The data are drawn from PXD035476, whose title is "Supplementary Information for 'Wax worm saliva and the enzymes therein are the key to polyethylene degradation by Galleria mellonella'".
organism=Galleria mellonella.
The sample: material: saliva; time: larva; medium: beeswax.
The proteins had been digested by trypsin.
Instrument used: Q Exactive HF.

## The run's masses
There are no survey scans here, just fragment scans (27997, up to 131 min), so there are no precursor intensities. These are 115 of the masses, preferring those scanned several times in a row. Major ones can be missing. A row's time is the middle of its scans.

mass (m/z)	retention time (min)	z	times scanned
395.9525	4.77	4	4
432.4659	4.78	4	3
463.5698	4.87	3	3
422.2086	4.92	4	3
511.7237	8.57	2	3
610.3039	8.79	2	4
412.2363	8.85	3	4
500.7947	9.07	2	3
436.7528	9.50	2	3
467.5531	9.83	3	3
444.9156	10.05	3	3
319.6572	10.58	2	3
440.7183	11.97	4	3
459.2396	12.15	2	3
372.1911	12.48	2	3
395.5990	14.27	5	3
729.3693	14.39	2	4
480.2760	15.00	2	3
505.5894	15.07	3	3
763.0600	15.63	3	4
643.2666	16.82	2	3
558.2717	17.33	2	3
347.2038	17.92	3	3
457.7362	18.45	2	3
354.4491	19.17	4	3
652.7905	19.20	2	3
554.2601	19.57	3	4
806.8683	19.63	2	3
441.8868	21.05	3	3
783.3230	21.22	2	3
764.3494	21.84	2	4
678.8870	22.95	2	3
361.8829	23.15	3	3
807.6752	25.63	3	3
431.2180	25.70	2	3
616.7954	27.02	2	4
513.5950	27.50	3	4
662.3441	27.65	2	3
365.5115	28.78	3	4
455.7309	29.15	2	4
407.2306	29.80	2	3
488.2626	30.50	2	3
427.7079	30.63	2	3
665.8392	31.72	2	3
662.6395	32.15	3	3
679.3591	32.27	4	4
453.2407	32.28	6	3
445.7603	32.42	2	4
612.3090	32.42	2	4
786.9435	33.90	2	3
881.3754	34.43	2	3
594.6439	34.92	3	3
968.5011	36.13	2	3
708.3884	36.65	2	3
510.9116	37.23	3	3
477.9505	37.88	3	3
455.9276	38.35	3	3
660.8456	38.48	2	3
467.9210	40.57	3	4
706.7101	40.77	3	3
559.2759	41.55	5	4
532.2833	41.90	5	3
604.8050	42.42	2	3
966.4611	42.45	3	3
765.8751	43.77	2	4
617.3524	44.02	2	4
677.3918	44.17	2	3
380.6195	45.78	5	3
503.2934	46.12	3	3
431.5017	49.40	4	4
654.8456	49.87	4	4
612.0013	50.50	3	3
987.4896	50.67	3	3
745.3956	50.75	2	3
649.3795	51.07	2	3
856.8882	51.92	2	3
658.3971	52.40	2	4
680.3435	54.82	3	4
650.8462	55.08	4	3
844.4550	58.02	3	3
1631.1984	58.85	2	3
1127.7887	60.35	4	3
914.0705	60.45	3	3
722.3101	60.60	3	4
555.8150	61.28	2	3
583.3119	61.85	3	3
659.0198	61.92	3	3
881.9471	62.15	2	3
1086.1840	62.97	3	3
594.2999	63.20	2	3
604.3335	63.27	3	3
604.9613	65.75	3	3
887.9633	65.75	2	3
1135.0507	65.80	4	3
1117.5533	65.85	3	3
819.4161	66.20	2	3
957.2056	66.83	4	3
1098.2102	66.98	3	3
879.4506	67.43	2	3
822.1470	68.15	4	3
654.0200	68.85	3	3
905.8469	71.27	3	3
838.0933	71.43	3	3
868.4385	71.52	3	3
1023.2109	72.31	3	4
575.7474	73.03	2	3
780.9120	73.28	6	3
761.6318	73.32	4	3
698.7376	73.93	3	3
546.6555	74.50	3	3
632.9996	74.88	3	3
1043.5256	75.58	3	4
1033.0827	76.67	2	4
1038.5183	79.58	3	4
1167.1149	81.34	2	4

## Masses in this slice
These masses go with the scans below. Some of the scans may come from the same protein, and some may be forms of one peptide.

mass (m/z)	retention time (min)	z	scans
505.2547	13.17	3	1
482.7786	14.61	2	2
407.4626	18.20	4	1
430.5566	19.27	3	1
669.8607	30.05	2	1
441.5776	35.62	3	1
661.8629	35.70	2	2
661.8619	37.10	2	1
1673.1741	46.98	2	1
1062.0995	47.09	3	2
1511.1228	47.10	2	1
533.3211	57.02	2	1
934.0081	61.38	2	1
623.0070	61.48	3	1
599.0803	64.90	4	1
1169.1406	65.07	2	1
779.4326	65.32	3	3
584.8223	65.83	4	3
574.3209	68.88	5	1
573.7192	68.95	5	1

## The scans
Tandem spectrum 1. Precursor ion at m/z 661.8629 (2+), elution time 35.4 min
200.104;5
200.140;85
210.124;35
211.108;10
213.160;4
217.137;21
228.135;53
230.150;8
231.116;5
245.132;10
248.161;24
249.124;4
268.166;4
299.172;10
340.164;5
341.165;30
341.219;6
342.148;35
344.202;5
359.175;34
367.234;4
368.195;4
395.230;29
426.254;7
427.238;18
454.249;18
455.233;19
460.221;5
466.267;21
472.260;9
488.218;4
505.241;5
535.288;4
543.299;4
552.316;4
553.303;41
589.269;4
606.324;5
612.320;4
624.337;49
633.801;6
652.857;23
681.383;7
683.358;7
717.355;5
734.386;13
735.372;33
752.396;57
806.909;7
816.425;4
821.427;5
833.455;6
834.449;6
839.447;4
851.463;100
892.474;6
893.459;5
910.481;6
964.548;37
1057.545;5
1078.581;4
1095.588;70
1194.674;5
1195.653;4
Proposed peptide: QVMIVQASAFTK
Confidence: very strong
Peak identities: y2+ at 248.161, y3+ at 395.230, y4+ at 466.267, y5+ at 553.303, y6+ at 624.337, y7+ at 752.396, y8+ at 851.463, y9+ at 964.548, y10+ at 1095.588, b2+ at 228.135, b3+ at 359.175, b4+ at 472.260, y2-H2O+ at 230.150, y5-H2O+ at 535.288, y6-H2O+ at 606.324, y7-H2O+ at 734.386, y7-NH3+ at 735.372, y8-H2O+ at 833.455, b2-H2O+ at 210.124, b2-NH3+ at 211.108, b3-H2O+ at 341.165, b3-NH3+ at 342.148, b4-H2O+ at 454.249, b4-NH3+ at 455.233, b6-H2O+ at 681.383, b8-H2O+ at 839.447, b9-H2O+ at 910.481, b10-H2O+ at 1057.545, a2+ at 200.140, parent-H2O++ at 652.857, internal QA at 200.104, internal IV at 213.160, internal MI-CO at 217.137, internal VM at 231.116, internal MI at 245.132, internal FT at 249.124, internal VQA at 299.172, internal IVQ at 341.219, internal VMI at 344.202

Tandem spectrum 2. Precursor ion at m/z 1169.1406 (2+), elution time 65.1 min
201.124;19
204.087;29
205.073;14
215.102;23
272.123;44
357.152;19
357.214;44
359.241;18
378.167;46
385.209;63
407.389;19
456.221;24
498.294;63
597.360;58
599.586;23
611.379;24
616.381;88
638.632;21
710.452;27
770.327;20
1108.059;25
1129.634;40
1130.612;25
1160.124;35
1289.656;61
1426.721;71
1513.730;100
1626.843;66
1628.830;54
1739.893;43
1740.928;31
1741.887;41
Proposed peptide: GVDIIVLLSHC(cam)GLEVDKELAR picked at isotope +1
Confidence: very strong
Peak identities: y3+ at 359.241, y5+ at 616.381, y10+ at 1129.634, y11+ at 1289.656, y12+ at 1426.721, y13+ at 1513.730, y14+ at 1626.843, y15+ at 1739.893, b3+ at 272.123, b4+ at 385.209, b5+ at 498.294, b6+ at 597.360, b7+ at 710.452, a4+ at 357.214, parent-NH3++ at 1160.124, internal LS at 201.124, internal VD at 215.102

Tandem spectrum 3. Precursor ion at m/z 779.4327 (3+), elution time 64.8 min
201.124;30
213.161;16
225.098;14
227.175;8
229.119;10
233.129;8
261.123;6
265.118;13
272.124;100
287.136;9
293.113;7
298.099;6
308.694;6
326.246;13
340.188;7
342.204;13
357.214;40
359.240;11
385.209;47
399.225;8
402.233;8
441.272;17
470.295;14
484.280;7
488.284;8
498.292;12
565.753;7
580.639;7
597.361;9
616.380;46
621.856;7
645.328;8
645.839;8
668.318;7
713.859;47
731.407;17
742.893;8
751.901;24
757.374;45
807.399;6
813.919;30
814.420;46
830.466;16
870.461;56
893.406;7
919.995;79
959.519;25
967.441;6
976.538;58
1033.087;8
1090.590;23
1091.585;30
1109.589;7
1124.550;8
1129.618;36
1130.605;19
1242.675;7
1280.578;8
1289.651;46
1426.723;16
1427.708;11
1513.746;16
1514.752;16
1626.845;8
Proposed peptide: GVDIIVLLSHC(cam)GLEVDKELAR
Confidence: very strong
Peak identities: y3+ at 359.240, y4+ at 488.284, y5+ at 616.380, y5++ at 308.694, y6+ at 731.407, y7+ at 830.466, y8+ at 959.519, y10+ at 1129.618, y11+ at 1289.651, y11++ at 645.328, y12+ at 1426.723, y12++ at 713.859, y13+ at 1513.746, y13++ at 757.374, y14+ at 1626.845, y14++ at 813.919, y15++ at 870.461, y16++ at 919.995, y17++ at 976.538, y18++ at 1033.087, y19++ at 1090.590, b3+ at 272.124, b4+ at 385.209, b5+ at 498.292, b6+ at 597.361, a4+ at 357.214, a5+ at 470.295, internal LS at 201.124, internal IV at 213.161, internal SH at 225.098, internal II at 227.175, internal DI at 229.119, internal HC(cam) at 298.099, internal IIV at 326.246, internal DII at 342.204, internal GLEV at 399.225, internal VDII at 441.272, y14++ M+1 at 814.420, y13+ M+1 at 1514.752

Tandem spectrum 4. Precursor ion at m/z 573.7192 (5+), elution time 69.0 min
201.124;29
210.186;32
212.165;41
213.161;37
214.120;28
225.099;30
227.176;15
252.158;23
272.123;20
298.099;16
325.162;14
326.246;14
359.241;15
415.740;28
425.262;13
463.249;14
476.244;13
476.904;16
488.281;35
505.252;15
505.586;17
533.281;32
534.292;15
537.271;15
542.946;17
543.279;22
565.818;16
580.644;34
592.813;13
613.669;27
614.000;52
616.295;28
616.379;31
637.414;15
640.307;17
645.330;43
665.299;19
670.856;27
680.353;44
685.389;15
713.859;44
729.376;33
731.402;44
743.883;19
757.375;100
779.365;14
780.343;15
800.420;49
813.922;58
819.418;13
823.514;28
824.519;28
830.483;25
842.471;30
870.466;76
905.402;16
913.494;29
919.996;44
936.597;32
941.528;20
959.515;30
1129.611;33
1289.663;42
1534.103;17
Compared with scan 3, the neutral mass is about 528.28 Da heavier. Recurring here: that scan's y10+, y11+, y11++, y12++, y13++, y14++, y15++ and y16++. Moved by the same mass: that scan's b3+ to 800.420 (b8+ here), b4+ to 913.494 (b9+ here).
Proposed peptide: ALTDKGVDIIVLLSHC(cam)GLEVDKELAR
Confidence: very strong
Peak identities: y3+ at 359.241, y4+ at 488.281, y5+ at 616.379, y6+ at 731.402, y7+ at 830.483, y7++ at 415.740, y8+ at 959.515, y10+ at 1129.611, y11+ at 1289.663, y11++ at 645.330, y12++ at 713.859, y12+++ at 476.244, y13++ at 757.375, y13+++ at 505.252, y14++ at 813.922, y14+++ at 542.946, y15++ at 870.466, y15+++ at 580.644, y16++ at 919.996, y16+++ at 613.669, b7+ at 685.389, b8+ at 800.420, b9+ at 913.494, internal LS at 201.124, internal IV at 213.161, internal SH at 225.099, internal II at 227.176, internal GVD at 272.123, internal HC(cam) at 298.099, internal IIV at 326.246, y13+++ M+1 at 505.586, y14+++ M+1 at 543.279, y16+++ M+1 at 614.000

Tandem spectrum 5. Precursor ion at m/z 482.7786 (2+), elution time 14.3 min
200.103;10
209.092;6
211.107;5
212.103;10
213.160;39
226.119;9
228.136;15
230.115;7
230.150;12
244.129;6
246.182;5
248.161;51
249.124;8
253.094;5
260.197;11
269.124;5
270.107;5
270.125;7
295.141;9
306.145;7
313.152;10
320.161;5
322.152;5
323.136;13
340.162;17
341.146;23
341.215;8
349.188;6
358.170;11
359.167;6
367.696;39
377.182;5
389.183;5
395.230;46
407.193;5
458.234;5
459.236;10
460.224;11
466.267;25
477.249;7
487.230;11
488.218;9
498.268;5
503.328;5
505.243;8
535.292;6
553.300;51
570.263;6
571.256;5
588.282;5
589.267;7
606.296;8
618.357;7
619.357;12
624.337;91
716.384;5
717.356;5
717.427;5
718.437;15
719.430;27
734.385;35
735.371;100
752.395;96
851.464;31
Relative to scan 1, this peptide measures about 358.17 Da lighter. Recurring here: scan 1's y2+, y3+, y4+, y5+, y6+, y7+ and y8+.
Proposed peptide: IVQASAFTK
Confidence: very strong
Peak identities: y2+ at 248.161, y3+ at 395.230, y4+ at 466.267, y5+ at 553.300, y6+ at 624.337, y7+ at 752.395, y8+ at 851.464, b2+ at 213.160, b3+ at 341.215, y2-H2O+ at 230.150, y5-H2O+ at 535.292, y7-H2O+ at 734.385, y7-NH3+ at 735.371, y7-H2O++ at 367.696, internal QA at 200.103, internal ASA-H2O at 212.103, internal VQ at 228.136, internal ASA at 230.115, internal FT at 249.124, internal SAF at 306.145, internal AFT at 320.161, internal QASA at 358.170, internal ASAF at 377.182, internal SAFT at 407.193

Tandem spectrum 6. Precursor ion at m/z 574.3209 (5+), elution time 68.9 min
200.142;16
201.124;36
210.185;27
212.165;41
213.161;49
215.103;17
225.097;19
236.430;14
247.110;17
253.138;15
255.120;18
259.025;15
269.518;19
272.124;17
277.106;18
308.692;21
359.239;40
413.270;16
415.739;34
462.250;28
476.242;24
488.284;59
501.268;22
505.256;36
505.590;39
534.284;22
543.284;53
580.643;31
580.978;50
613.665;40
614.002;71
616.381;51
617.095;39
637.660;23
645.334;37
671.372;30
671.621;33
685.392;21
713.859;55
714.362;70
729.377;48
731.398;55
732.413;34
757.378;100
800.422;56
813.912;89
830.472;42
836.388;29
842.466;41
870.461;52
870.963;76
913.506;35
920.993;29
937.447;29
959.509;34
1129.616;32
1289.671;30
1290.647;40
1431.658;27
Proposed peptide: ALTDKGVDIIVLLSHC(cam)GLEVDKELAR picked at isotope +3
Confidence: very strong
Peak identities: y3+ at 359.239, y4+ at 488.284, y5+ at 616.381, y5++ at 308.692, y6+ at 731.398, y7+ at 830.472, y7++ at 415.739, y8+ at 959.509, y10+ at 1129.616, y11+ at 1289.671, y11++ at 645.334, y12++ at 713.859, y12+++ at 476.242, y13++ at 757.378, y13+++ at 505.256, y14++ at 813.912, y15++ at 870.461, y15+++ at 580.643, y16+++ at 613.665, b7+ at 685.392, b8+ at 800.422, b9+ at 913.506, internal LS at 201.124, internal IV at 213.161, internal VD at 215.103, internal SH at 225.097, internal GVD at 272.124, y13+++ M+1 at 505.590, y15+++ M+1 at 580.978, y16+++ M+1 at 614.002, y12++ M+1 at 714.362, y15++ M+1 at 870.963

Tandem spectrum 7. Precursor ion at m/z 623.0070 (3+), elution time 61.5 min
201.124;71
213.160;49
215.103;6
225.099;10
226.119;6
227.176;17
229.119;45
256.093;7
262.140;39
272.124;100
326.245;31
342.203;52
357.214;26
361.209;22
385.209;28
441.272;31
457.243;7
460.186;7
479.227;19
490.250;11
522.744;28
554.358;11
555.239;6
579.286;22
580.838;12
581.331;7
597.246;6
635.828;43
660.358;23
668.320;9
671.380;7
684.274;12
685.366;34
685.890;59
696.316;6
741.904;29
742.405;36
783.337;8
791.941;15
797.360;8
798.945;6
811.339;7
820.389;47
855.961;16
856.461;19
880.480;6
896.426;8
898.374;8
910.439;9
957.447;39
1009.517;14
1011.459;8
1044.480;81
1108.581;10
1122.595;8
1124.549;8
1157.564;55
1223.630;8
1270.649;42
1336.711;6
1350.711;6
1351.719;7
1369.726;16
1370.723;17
Compared with scan 3, the neutral mass is about 469.28 Da lighter. The peaks in common include that scan's b3+ and b4+. Moved by the same mass, divided by the ion's charge: scan 3's y8+ to 490.250 (y4+ here), y11+ to 820.389 (y7+ here), y12+ to 957.447 (y8+ here), y12++ to 479.227 (y8++ here), y13+ to 1044.480 (y9+ here).
Proposed peptide: GVDIIVLLSHC(cam)GLEVDK
Confidence: very strong
Peak identities: y2+ at 262.140, y3+ at 361.209, y4+ at 490.250, y6+ at 660.358, y7+ at 820.389, y8+ at 957.447, y8++ at 479.227, y9+ at 1044.480, y9++ at 522.744, y10+ at 1157.564, y10++ at 579.286, y11+ at 1270.649, y11++ at 635.828, y12+ at 1369.726, y12++ at 685.366, y13++ at 741.904, y15++ at 855.961, b3+ at 272.124, b4+ at 385.209, y12-H2O+ at 1351.719, a4+ at 357.214, internal LS at 201.124, internal IV at 213.160, internal VD at 215.103, internal SH at 225.099, internal II at 227.176, internal DI at 229.119, internal IIV at 326.245, internal DII at 342.203, internal VDII at 441.272, internal C(cam)GLE at 460.186, y13++ M+1 at 742.405, y15++ M+1 at 856.461, y12+ M+1 at 1370.723

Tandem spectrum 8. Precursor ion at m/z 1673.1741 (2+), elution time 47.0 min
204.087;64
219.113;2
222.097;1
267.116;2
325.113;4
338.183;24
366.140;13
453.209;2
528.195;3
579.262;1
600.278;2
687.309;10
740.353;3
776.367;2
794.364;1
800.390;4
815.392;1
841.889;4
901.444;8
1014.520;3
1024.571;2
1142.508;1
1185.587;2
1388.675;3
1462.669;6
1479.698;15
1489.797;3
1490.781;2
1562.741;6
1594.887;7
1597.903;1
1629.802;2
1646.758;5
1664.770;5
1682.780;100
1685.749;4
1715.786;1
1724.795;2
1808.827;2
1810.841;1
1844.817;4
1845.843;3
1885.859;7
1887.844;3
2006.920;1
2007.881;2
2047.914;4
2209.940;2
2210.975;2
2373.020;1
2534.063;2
Proposed peptide: YMGN(HexNAc2Hex9)LTLSFDYR picked at isotope +1
Confidence: strong
Peak identities: y2+ at 338.183, y3+ at 453.209, y4+ at 600.278, y5+ at 687.309, y6+ at 800.390, y7+ at 901.444, y8+ at 1014.520, y10+ at 1185.587, b5+ at 579.262, b10+ at 1142.508, b7-NH3+ at 776.367, a2+ at 267.116, HexNAc at 204.087, HexHexNAc at 366.140, Hex2HexNAc at 528.195, Y0++ at 740.353, Y1++ at 841.889, Y0+ at 1479.698, Y1+ at 1682.780, Y2+ at 1885.859, Y3+ at 2047.914, Y4+ at 2209.940

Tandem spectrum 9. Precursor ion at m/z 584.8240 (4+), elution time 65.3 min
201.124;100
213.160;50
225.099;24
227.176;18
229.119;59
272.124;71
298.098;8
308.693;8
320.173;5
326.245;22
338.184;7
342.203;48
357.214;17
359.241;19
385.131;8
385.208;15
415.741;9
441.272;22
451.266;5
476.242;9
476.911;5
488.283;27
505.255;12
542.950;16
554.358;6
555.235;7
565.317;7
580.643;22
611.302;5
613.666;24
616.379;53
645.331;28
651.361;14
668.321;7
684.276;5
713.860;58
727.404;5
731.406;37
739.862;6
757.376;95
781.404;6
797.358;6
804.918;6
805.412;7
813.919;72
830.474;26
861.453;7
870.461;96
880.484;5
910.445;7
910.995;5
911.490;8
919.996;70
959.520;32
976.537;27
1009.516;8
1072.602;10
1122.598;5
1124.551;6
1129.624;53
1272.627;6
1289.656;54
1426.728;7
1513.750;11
Same neutral mass as scan 3, at another charge. Recurring here: that scan's y11++, y12++, y13+, y13++, y14++, y15++, y16++ and y17++.
Proposed peptide: GVDIIVLLSHC(cam)GLEVDKELAR
Confidence: very strong
Peak identities: y3+ at 359.241, y4+ at 488.283, y5+ at 616.379, y5++ at 308.693, y6+ at 731.406, y7+ at 830.474, y7++ at 415.741, y8+ at 959.520, y9+ at 1072.602, y10+ at 1129.624, y10++ at 565.317, y11+ at 1289.656, y11++ at 645.331, y12++ at 713.860, y12+++ at 476.242, y13+ at 1513.750, y13++ at 757.376, y13+++ at 505.255, y14++ at 813.919, y14+++ at 542.950, y15++ at 870.461, y15+++ at 580.643, y16++ at 919.996, y16+++ at 613.666, y17++ at 976.537, y17+++ at 651.361, y19+++ at 727.404, b3+ at 272.124, b4+ at 385.208, y11-NH3+ at 1272.627, y14-H2O++ at 804.918, y14-NH3++ at 805.412, y15-H2O++ at 861.453, y16-H2O++ at 910.995, y16-NH3++ at 911.490, a4+ at 357.214, internal LS at 201.124, internal IV at 213.160, internal SH at 225.099, internal II at 227.176, internal DI at 229.119, internal HC(cam) at 298.098, internal LSH-H2O at 320.173, internal IIV at 326.245, internal LSH at 338.184, internal DII at 342.203, internal SHC(cam) at 385.131, internal VDII at 441.272, internal LLSH at 451.266

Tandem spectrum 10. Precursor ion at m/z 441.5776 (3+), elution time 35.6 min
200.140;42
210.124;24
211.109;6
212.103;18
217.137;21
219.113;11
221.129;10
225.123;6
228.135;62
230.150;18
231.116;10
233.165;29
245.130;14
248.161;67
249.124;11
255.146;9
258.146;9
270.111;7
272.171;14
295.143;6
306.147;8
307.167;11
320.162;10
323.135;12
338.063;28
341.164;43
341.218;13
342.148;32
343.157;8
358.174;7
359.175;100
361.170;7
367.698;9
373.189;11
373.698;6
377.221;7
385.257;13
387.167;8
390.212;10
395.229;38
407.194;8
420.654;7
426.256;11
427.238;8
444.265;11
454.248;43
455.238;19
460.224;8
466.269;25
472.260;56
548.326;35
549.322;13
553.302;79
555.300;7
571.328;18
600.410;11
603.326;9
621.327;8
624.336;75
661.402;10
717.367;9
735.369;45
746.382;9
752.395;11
The same neutral mass as scan 1, at another charge and at about the same time. Shared peaks include scan 1's b3+, b4+, y2+, y3+, y4+, y5+, y6+ and y7+.
Proposed peptide: QVMIVQASAFTK
Confidence: very strong
Peak identities: y2+ at 248.161, y3+ at 395.229, y4+ at 466.269, y5+ at 553.302, y6+ at 624.336, y7+ at 752.395, b2+ at 228.135, b3+ at 359.175, b4+ at 472.260, b5+ at 571.328, y2-H2O+ at 230.150, y3-H2O+ at 377.221, y4-NH3++ at 225.123, y7-NH3+ at 735.369, y7-H2O++ at 367.698, b2-H2O+ at 210.124, b2-NH3+ at 211.109, b3-H2O+ at 341.164, b3-NH3+ at 342.148, b4-H2O+ at 454.248, b4-NH3+ at 455.238, a2+ at 200.140, a4+ at 444.265, internal MI-CO at 217.137, internal AF at 219.113, internal FT-CO at 221.129, internal VM at 231.116, internal MI at 245.130, internal FT at 249.124, internal SAF at 306.147, internal AFT at 320.162, internal IVQ at 341.218, internal QASA at 358.174, internal SAFT at 407.194

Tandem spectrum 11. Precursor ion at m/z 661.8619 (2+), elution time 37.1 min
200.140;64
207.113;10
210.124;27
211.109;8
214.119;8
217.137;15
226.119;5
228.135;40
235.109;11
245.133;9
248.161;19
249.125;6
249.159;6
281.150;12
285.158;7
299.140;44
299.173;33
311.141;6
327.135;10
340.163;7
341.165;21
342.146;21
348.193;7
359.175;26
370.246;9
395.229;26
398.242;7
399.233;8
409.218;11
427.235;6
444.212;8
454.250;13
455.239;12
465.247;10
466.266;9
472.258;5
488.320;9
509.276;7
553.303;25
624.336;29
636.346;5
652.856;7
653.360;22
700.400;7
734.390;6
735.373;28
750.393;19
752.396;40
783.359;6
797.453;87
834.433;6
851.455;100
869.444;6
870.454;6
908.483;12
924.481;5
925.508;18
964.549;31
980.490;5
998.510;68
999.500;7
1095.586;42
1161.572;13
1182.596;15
The same neutral mass as scan 10, at another charge. Recurring here: that scan's b3+, b4+, y2+, y3+, y4+, y5+, y6+ and y7+.
Proposed peptide: QVMIVQASAFTK
Confidence: very strong
Peak identities: y2+ at 248.161, y3+ at 395.229, y4+ at 466.266, y5+ at 553.303, y6+ at 624.336, y7+ at 752.396, y9+ at 964.549, y10+ at 1095.586, b2+ at 228.135, b3+ at 359.175, b4+ at 472.258, y7-H2O+ at 734.390, y7-NH3+ at 735.373, y8-NH3+ at 834.433, b2-H2O+ at 210.124, b2-NH3+ at 211.109, b3-H2O+ at 341.165, b3-NH3+ at 342.146, b4-H2O+ at 454.250, a2+ at 200.140, parent-H2O++ at 652.856, internal MI-CO at 217.137, internal MI at 245.133, internal FT at 249.125, internal VQA at 299.173

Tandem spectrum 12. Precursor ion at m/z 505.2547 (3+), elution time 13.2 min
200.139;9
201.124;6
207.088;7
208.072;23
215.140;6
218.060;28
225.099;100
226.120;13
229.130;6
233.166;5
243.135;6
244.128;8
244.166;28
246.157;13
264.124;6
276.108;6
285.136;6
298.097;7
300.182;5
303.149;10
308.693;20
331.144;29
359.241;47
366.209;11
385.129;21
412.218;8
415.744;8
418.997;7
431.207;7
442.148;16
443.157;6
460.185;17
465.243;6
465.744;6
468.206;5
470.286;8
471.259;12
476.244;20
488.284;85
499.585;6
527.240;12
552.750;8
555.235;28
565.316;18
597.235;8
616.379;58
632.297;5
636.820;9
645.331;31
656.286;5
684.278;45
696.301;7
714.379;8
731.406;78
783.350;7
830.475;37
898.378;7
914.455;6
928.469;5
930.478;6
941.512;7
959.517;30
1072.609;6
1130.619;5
Against scan 9, this peptide measures about 822.52 Da lighter. The peaks in common include scan 9's y6+, y7+, y7++, y8+, y9+, y10++, y11++ and y12+++.
Proposed peptide: SHC(cam)GLEVDKELAR
Confidence: very strong
Peak identities: y2+ at 246.157, y3+ at 359.241, y4+ at 488.284, y5+ at 616.379, y5++ at 308.693, y6+ at 731.406, y6++ at 366.209, y7+ at 830.475, y7++ at 415.744, y8+ at 959.517, y9+ at 1072.609, y10++ at 565.316, y11++ at 645.331, y12+++ at 476.244, b2+ at 225.099, b3+ at 385.129, b4+ at 442.148, b5+ at 555.235, b6+ at 684.278, b7+ at 783.350, b8+ at 898.378, y2-NH3+ at 229.130, y4-NH3+ at 471.259, y5-NH3++ at 300.182, y6-NH3+ at 714.379, y8-H2O+ at 941.512, y11-NH3++ at 636.820, b2-H2O+ at 207.088, a5+ at 527.240, a6+ at 656.286, internal LE-CO at 215.140, internal C(cam)G at 218.060, internal LE at 243.135, internal DK at 244.128, internal HC(cam) at 298.097, internal C(cam)GL at 331.144, internal C(cam)GLE at 460.185, internal HC(cam)GL at 468.206

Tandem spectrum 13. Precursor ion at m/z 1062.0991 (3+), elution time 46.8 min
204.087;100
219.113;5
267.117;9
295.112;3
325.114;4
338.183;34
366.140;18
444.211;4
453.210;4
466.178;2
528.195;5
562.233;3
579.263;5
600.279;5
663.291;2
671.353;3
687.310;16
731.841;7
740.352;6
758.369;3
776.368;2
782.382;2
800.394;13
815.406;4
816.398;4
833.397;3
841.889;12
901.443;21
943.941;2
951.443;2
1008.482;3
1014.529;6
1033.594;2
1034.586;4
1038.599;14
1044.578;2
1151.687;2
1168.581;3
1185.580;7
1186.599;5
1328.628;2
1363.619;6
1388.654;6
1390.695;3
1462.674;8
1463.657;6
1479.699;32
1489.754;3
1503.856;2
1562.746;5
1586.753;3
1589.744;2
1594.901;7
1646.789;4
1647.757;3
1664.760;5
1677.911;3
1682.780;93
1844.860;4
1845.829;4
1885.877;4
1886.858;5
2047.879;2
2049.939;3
Proposed peptide: YMGN(HexNAc2Hex8)LTLSFDYR picked at isotope +2
Confidence: strong
Peak identities: y2+ at 338.183, y3+ at 453.210, y4+ at 600.279, y5+ at 687.310, y6+ at 800.394, y7+ at 901.443, y8+ at 1014.529, b2+ at 295.112, b4+ at 466.178, b5+ at 579.263, y6-H2O+ at 782.382, b5-NH3+ at 562.233, b7-NH3+ at 776.368, a2+ at 267.117, HexNAc at 204.087, HexHexNAc at 366.140, Hex2HexNAc at 528.195, Y0++ at 740.352, Y1++ at 841.889, Y0+ at 1479.699, Y1+ at 1682.780

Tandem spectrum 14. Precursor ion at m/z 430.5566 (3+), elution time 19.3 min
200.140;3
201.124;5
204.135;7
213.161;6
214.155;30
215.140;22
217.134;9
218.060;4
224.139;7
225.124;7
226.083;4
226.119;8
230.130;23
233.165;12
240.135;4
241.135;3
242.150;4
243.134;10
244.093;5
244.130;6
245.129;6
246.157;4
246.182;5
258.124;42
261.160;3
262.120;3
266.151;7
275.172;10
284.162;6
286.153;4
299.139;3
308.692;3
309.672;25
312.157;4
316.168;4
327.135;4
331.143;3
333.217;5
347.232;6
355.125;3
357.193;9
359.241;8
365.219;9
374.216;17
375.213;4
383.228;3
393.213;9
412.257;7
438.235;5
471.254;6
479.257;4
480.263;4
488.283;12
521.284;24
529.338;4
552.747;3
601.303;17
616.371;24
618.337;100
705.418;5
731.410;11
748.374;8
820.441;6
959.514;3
Compared with scan 12, this peptide measures about 224.09 Da lighter. Recurring here: scan 12's y2+, y3+, y4+, y5+, y5++, y6+ and y8+. Moved by the same mass: scan 12's b4+ to 218.060 (b2+ here), b5+ to 331.143 (b3+ here).
Proposed peptide: C(cam)GLEVDKELAR
Confidence: strong
Peak identities: y2+ at 246.157, y3+ at 359.241, y4+ at 488.283, y5+ at 616.371, y5++ at 308.692, y6+ at 731.410, y8+ at 959.514, y8++ at 480.263, b2+ at 218.060, b3+ at 331.143, y4-NH3+ at 471.254

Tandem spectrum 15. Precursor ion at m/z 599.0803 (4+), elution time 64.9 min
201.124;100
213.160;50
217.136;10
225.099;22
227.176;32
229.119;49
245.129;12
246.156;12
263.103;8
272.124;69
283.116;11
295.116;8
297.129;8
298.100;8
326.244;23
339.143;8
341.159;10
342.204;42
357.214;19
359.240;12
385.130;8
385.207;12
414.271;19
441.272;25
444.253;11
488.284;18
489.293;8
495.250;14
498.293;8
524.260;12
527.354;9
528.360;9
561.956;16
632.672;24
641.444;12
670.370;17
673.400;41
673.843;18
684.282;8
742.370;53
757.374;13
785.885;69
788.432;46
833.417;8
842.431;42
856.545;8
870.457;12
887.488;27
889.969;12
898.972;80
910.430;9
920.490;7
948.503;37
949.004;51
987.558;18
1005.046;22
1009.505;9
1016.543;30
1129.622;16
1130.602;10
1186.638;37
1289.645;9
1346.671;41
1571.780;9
Relative to scan 3, the neutral mass is about 57.02 Da heavier. Recurring here: that scan's b3+, b4+, b5+, y3+ and y4+. Moved by the same mass: scan 3's y5+ to 673.400, y6+ to 788.432, y7+ to 887.488, y8+ to 1016.543, y10+ to 1186.638.
Proposed peptide: GVDIIVLLSHC(cam)GLEVDK(cam)ELAR
Confidence: moderate
Peak identities: y2+ at 246.156, y3+ at 359.240, y4+ at 488.284, y5+ at 673.400, y6+ at 788.432, y7+ at 887.488, y7++ at 444.253, y8+ at 1016.543, y9+ at 1129.622, y10+ at 1186.638, y11+ at 1346.671, y11++ at 673.843, y12++ at 742.370, y12+++ at 495.250, y13++ at 785.885, y13+++ at 524.260, y14++ at 842.431, y14+++ at 561.956, y15++ at 898.972, y16++ at 948.503, y16+++ at 632.672, y17++ at 1005.046, y17+++ at 670.370, b3+ at 272.124, b4+ at 385.207, b5+ at 498.293, y14-H2O++ at 833.417, y15-H2O++ at 889.969, a4+ at 357.214, internal LS at 201.124, internal IV at 213.160, internal SH at 225.099, internal II at 227.176, internal DI at 229.119, internal IIV at 326.244, internal DII at 342.204, internal SHC(cam) at 385.130, internal VDII at 441.272, y16++ M+1 at 949.004

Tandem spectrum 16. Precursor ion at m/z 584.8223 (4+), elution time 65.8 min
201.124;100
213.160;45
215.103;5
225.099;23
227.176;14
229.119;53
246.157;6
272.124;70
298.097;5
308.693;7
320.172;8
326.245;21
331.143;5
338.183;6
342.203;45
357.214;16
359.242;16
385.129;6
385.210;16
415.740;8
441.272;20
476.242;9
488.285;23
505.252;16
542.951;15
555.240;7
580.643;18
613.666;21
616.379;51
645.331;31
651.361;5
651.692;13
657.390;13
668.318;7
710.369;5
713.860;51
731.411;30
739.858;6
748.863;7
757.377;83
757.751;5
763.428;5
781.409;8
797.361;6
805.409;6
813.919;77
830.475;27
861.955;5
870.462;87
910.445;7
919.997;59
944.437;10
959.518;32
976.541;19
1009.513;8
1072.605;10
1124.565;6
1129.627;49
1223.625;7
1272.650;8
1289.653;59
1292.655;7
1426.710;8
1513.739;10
The same precursor as scan 9. Shared peaks include scan 9's y14++, y14+++, y15++, y15+++, y16++, y16+++, y17++ and y17+++.
Proposed peptide: GVDIIVLLSHC(cam)GLEVDKELAR
Confidence: very strong
Peak identities: y2+ at 246.157, y3+ at 359.242, y4+ at 488.285, y5+ at 616.379, y5++ at 308.693, y6+ at 731.411, y7+ at 830.475, y7++ at 415.740, y8+ at 959.518, y9+ at 1072.605, y10+ at 1129.627, y11+ at 1289.653, y11++ at 645.331, y12+ at 1426.710, y12++ at 713.860, y12+++ at 476.242, y13+ at 1513.739, y13++ at 757.377, y13+++ at 505.252, y14++ at 813.919, y14+++ at 542.951, y15++ at 870.462, y15+++ at 580.643, y16++ at 919.997, y16+++ at 613.666, y17++ at 976.541, y17+++ at 651.361, b3+ at 272.124, b4+ at 385.210, y13-NH3++ at 748.863, y14-NH3++ at 805.409, y15-NH3++ at 861.955, a4+ at 357.214, internal LS at 201.124, internal IV at 213.160, internal VD at 215.103, internal SH at 225.099, internal II at 227.176, internal DI at 229.119, internal HC(cam) at 298.097, internal LSH-H2O at 320.172, internal IIV at 326.245, internal C(cam)GL at 331.143, internal LSH at 338.183, internal DII at 342.203, internal SHC(cam) at 385.129, internal VDII at 441.272

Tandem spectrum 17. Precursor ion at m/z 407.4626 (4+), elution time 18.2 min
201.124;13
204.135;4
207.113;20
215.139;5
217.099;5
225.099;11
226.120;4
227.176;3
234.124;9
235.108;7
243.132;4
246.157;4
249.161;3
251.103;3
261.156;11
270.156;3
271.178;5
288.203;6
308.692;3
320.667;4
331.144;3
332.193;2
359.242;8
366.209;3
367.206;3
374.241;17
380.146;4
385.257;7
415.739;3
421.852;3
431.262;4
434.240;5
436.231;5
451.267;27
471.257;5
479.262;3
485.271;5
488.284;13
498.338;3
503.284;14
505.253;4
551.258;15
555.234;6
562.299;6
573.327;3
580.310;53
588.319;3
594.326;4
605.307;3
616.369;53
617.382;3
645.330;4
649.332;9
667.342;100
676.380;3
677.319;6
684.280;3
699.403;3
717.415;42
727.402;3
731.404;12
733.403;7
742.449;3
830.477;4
Compared with scan 12, the neutral mass is about 113.08 Da heavier. Recurring here: scan 12's y3+, y4+, y5++, y6+, y6++, y7+, y7++ and y11++. Shifted by that mass: scan 12's b4+ to 555.234 (b5+ here).
Proposed peptide: LSHC(cam)GLEVDKELAR
Confidence: very strong
Peak identities: y2+ at 246.157, y3+ at 359.242, y4+ at 488.284, y5++ at 308.692, y6+ at 731.404, y6++ at 366.209, y7+ at 830.477, y7++ at 415.739, y11++ at 645.330, y13+++ at 505.253, b2+ at 201.124, b5+ at 555.234, y4-NH3+ at 471.257, internal C(cam)GL at 331.144

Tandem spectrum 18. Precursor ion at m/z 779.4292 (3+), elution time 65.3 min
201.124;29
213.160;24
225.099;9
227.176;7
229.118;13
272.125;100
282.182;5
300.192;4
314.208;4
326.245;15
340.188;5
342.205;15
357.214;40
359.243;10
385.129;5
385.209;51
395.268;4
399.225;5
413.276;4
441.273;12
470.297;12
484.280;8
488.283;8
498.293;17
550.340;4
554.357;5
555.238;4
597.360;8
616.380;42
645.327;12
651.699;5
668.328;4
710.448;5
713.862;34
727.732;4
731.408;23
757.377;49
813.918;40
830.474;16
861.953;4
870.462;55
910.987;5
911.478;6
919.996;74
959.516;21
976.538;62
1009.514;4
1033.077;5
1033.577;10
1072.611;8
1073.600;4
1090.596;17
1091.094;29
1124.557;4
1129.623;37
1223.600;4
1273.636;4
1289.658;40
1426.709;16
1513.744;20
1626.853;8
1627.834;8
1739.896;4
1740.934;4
Same neutral mass as scan 9, in a different charge state and at about the same time. The peaks in common include scan 9's y11++, y12++, y13+, y13++, y14++, y15++, y16++ and y17++.
Proposed peptide: GVDIIVLLSHC(cam)GLEVDKELAR
Confidence: very strong
Peak identities: y3+ at 359.243, y4+ at 488.283, y5+ at 616.380, y6+ at 731.408, y7+ at 830.474, y8+ at 959.516, y9+ at 1072.611, y10+ at 1129.623, y11+ at 1289.658, y11++ at 645.327, y12+ at 1426.709, y12++ at 713.862, y13+ at 1513.744, y13++ at 757.377, y14++ at 813.918, y15++ at 870.462, y16++ at 919.996, y17++ at 976.538, y18++ at 1033.077, y19++ at 1090.596, b3+ at 272.125, b4+ at 385.209, b5+ at 498.293, b6+ at 597.360, b7+ at 710.448, y15-NH3++ at 861.953, y16-H2O++ at 910.987, y16-NH3++ at 911.478, a4+ at 357.214, a5+ at 470.297, internal LS at 201.124, internal IV at 213.160, internal SH at 225.099, internal II at 227.176, internal DI at 229.118, internal LLS at 314.208, internal IIV at 326.245, internal DII at 342.205, internal SHC(cam) at 385.129, internal GLEV at 399.225, internal VLLS at 413.276, internal VDII at 441.273, y18++ M+1 at 1033.577, y19++ M+1 at 1091.094

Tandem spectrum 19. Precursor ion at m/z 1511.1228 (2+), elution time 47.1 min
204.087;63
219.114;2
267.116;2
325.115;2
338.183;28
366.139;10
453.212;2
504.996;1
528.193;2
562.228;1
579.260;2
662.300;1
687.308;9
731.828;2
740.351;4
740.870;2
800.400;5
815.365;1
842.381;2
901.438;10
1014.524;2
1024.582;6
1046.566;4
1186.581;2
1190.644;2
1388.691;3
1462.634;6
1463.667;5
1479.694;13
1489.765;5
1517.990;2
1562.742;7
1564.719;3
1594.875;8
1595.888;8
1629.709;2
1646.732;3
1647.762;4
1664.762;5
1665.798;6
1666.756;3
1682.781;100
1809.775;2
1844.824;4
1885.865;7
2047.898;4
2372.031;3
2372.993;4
Proposed peptide: YMGN(HexNAc2Hex7)LTLSFDYR picked at isotope +1
Confidence: strong
Peak identities: y2+ at 338.183, y3+ at 453.212, y5+ at 687.308, y6+ at 800.400, y7+ at 901.438, y8+ at 1014.524, b5+ at 579.260, b5-NH3+ at 562.228, b6-H2O+ at 662.300, a2+ at 267.116, HexNAc at 204.087, HexHexNAc at 366.139, Hex2HexNAc at 528.193, Y0++ at 740.351, Y0+ at 1479.694, Y1+ at 1682.781, Y2+ at 1885.865, Y3+ at 2047.898, Y5+ at 2372.031

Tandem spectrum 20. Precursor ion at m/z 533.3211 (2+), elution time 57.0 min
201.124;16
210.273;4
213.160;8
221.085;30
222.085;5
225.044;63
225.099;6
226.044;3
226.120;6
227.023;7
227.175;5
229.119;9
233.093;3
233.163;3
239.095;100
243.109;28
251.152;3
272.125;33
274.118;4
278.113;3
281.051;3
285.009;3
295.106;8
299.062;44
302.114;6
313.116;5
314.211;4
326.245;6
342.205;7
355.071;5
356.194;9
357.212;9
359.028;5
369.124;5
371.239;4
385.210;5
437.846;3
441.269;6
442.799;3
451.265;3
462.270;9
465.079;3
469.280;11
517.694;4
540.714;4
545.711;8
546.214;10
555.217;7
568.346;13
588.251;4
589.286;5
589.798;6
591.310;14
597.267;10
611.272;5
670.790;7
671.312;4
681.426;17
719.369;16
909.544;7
Compared with scan 7, this peptide measures about 801.37 Da lighter. The peaks in common include that scan's b3+ and b4+. Shifted by that mass: scan 7's y9+ to 243.109 (y2+ here), y10+ to 356.194 (y3+ here), y11+ to 469.280 (y4+ here), y12+ to 568.346 (y5+ here).
Proposed peptide: GVDIIVLLSH
Confidence: very strong
Peak identities: y2+ at 243.109, y3+ at 356.194, y4+ at 469.280, y5+ at 568.346, y6+ at 681.426, y8+ at 909.544, b3+ at 272.125, b4+ at 385.210, y2-H2O+ at 225.099, y4-H2O+ at 451.265, a4+ at 357.212, internal LLS at 314.211, internal IIV at 326.245, internal DII at 342.205, internal VDII at 441.269

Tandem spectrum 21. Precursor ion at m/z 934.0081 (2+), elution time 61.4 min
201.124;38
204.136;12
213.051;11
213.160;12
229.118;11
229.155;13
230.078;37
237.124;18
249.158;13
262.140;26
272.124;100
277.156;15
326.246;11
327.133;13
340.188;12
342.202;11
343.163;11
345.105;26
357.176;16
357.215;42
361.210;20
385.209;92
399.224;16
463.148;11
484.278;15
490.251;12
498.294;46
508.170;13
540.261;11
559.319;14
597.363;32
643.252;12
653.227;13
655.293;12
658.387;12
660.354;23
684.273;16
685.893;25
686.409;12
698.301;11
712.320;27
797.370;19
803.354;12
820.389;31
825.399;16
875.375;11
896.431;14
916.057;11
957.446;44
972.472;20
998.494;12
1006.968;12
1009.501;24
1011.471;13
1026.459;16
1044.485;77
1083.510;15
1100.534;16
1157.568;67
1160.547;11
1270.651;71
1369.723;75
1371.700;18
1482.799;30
Same neutral mass as scan 7, at another charge and at about the same time. Shared peaks include that scan's y4+, y6+, y7+, y8+, y9+, y10+, y11+ and y12+.
Proposed peptide: GVDIIVLLSHC(cam)GLEVDK
Confidence: very strong
Peak identities: y2+ at 262.140, y3+ at 361.210, y4+ at 490.251, y6+ at 660.354, y7+ at 820.389, y8+ at 957.446, y9+ at 1044.485, y10+ at 1157.568, y11+ at 1270.651, y12+ at 1369.723, y13+ at 1482.799, b3+ at 272.124, b4+ at 385.209, b5+ at 498.294, b6+ at 597.363, y7-NH3+ at 803.354, y9-H2O+ at 1026.459, a4+ at 357.215, internal LS at 201.124, internal IV at 213.160, internal DI at 229.118, internal IIV at 326.246, internal DII at 342.202, internal GLEV at 399.224

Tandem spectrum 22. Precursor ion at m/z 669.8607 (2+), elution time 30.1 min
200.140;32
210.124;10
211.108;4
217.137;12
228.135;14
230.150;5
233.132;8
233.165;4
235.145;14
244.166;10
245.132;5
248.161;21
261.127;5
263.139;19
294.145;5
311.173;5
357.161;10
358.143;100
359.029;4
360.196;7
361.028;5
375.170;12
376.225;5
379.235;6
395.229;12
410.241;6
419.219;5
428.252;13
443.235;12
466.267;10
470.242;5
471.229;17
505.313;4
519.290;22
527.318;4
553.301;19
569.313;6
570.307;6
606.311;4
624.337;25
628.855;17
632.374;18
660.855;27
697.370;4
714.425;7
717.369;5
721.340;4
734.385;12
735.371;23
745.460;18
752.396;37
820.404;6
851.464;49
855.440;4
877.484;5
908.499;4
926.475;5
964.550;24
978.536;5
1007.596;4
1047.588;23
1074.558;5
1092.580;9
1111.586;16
Against scan 1, this peptide measures about 16.00 Da heavier. Recurring here: that scan's y2+, y3+, y4+, y5+, y6+, y7+, y8+ and y9+. Moved by the same mass: scan 1's b3+ to 375.170, y10+ to 1111.586.
Proposed peptide: QVM(ox)IVQASAFTK
Confidence: very strong
Peak identities: y2+ at 248.161, y3+ at 395.229, y4+ at 466.267, y5+ at 553.301, y6+ at 624.337, y7+ at 752.396, y8+ at 851.464, y9+ at 964.550, y10+ at 1111.586, b2+ at 228.135, b3+ at 375.170, y2-H2O+ at 230.150, y7-H2O+ at 734.385, y7-NH3+ at 735.371, y10-CH4SO+ at 1047.588, b2-H2O+ at 210.124, b2-NH3+ at 211.108, b3-CH4SO+ at 311.173, b3-H2O+ at 357.161, b3-NH3+ at 358.143, b4-H2O+ at 470.242, b4-NH3+ at 471.229, b5-H2O+ at 569.313, b6-H2O+ at 697.370, b8-H2O+ at 855.440, b9-H2O+ at 926.475, a2+ at 200.140, parent-H2O++ at 660.855, internal M(ox)I-CO at 233.132, internal M(ox)I at 261.127, internal VM(ox)I at 360.196

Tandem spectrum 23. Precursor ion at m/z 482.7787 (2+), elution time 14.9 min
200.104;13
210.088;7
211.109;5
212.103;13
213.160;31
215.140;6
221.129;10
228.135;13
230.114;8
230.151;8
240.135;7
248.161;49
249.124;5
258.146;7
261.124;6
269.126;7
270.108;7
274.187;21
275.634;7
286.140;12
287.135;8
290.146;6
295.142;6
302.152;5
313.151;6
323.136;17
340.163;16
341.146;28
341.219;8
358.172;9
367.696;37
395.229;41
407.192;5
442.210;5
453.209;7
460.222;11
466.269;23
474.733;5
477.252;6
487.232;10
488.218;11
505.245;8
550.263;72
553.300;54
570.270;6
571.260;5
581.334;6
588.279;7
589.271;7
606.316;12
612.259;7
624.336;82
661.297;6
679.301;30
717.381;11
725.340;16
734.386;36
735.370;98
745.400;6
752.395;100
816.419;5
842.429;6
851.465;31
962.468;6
Same precursor as scan 5. Recurring here: that scan's b3+, y2+, y3+, y4+, y5+, y6+, y7+ and y8+.
Proposed peptide: IVQASAFTK
Confidence: very strong
Peak identities: y2+ at 248.161, y3+ at 395.229, y4+ at 466.269, y5+ at 553.300, y6+ at 624.336, y7+ at 752.395, y8+ at 851.465, b2+ at 213.160, b3+ at 341.219, y2-H2O+ at 230.151, y7-H2O+ at 734.386, y7-NH3+ at 735.370, y7-H2O++ at 367.696, internal QA at 200.104, internal ASA-H2O at 212.103, internal FT-CO at 221.129, internal VQ at 228.135, internal ASA at 230.114, internal FT at 249.124, internal QAS-H2O at 269.126, internal QAS at 287.135, internal QASA at 358.172, internal SAFT at 407.192

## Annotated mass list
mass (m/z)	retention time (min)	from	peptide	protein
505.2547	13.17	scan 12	SHC(cam)GLEVDKELAR	Apl
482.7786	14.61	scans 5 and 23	IVQASAFTK	Apl
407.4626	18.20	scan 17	LSHC(cam)GLEVDKELAR	Apl
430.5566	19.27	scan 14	C(cam)GLEVDKELAR	Apl
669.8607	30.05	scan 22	QVM(ox)IVQASAFTK	Apl
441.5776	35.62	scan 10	QVMIVQASAFTK	Apl
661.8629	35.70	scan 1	QVMIVQASAFTK	Apl
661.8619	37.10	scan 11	QVMIVQASAFTK	Apl
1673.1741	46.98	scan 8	YMGN(HexNAc2Hex9)LTLSFDYR picked at isotope +1	Apl
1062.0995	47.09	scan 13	YMGN(HexNAc2Hex8)LTLSFDYR picked at isotope +2	Apl
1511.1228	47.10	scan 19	YMGN(HexNAc2Hex7)LTLSFDYR picked at isotope +1	Apl
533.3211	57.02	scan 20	GVDIIVLLSH	Apl
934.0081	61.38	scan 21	GVDIIVLLSHC(cam)GLEVDK	Apl
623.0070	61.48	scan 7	GVDIIVLLSHC(cam)GLEVDK	Apl
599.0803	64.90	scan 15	GVDIIVLLSHC(cam)GLEVDK(cam)ELAR (uncertain)	Apl, if the peptide is right
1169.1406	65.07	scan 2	GVDIIVLLSHC(cam)GLEVDKELAR picked at isotope +1	Apl
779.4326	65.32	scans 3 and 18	GVDIIVLLSHC(cam)GLEVDKELAR	Apl
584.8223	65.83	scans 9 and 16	GVDIIVLLSHC(cam)GLEVDKELAR	Apl
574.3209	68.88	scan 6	ALTDKGVDIIVLLSHC(cam)GLEVDKELAR picked at isotope +3	Apl
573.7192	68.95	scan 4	ALTDKGVDIIVLLSHC(cam)GLEVDKELAR	Apl

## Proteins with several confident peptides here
- Scans 1, 2, 3, 4, 5, 6, 7, 8, 9, 10, 11, 12, 13, 14, 16, 17, 18, 19, 20, 21, 22 and 23: 10 peptides of apyrase (Apl, A0A3G1T1Q5). These scans cover residues 208-233 and 278-301 of its 545 residues. Scan 15 may belong here too.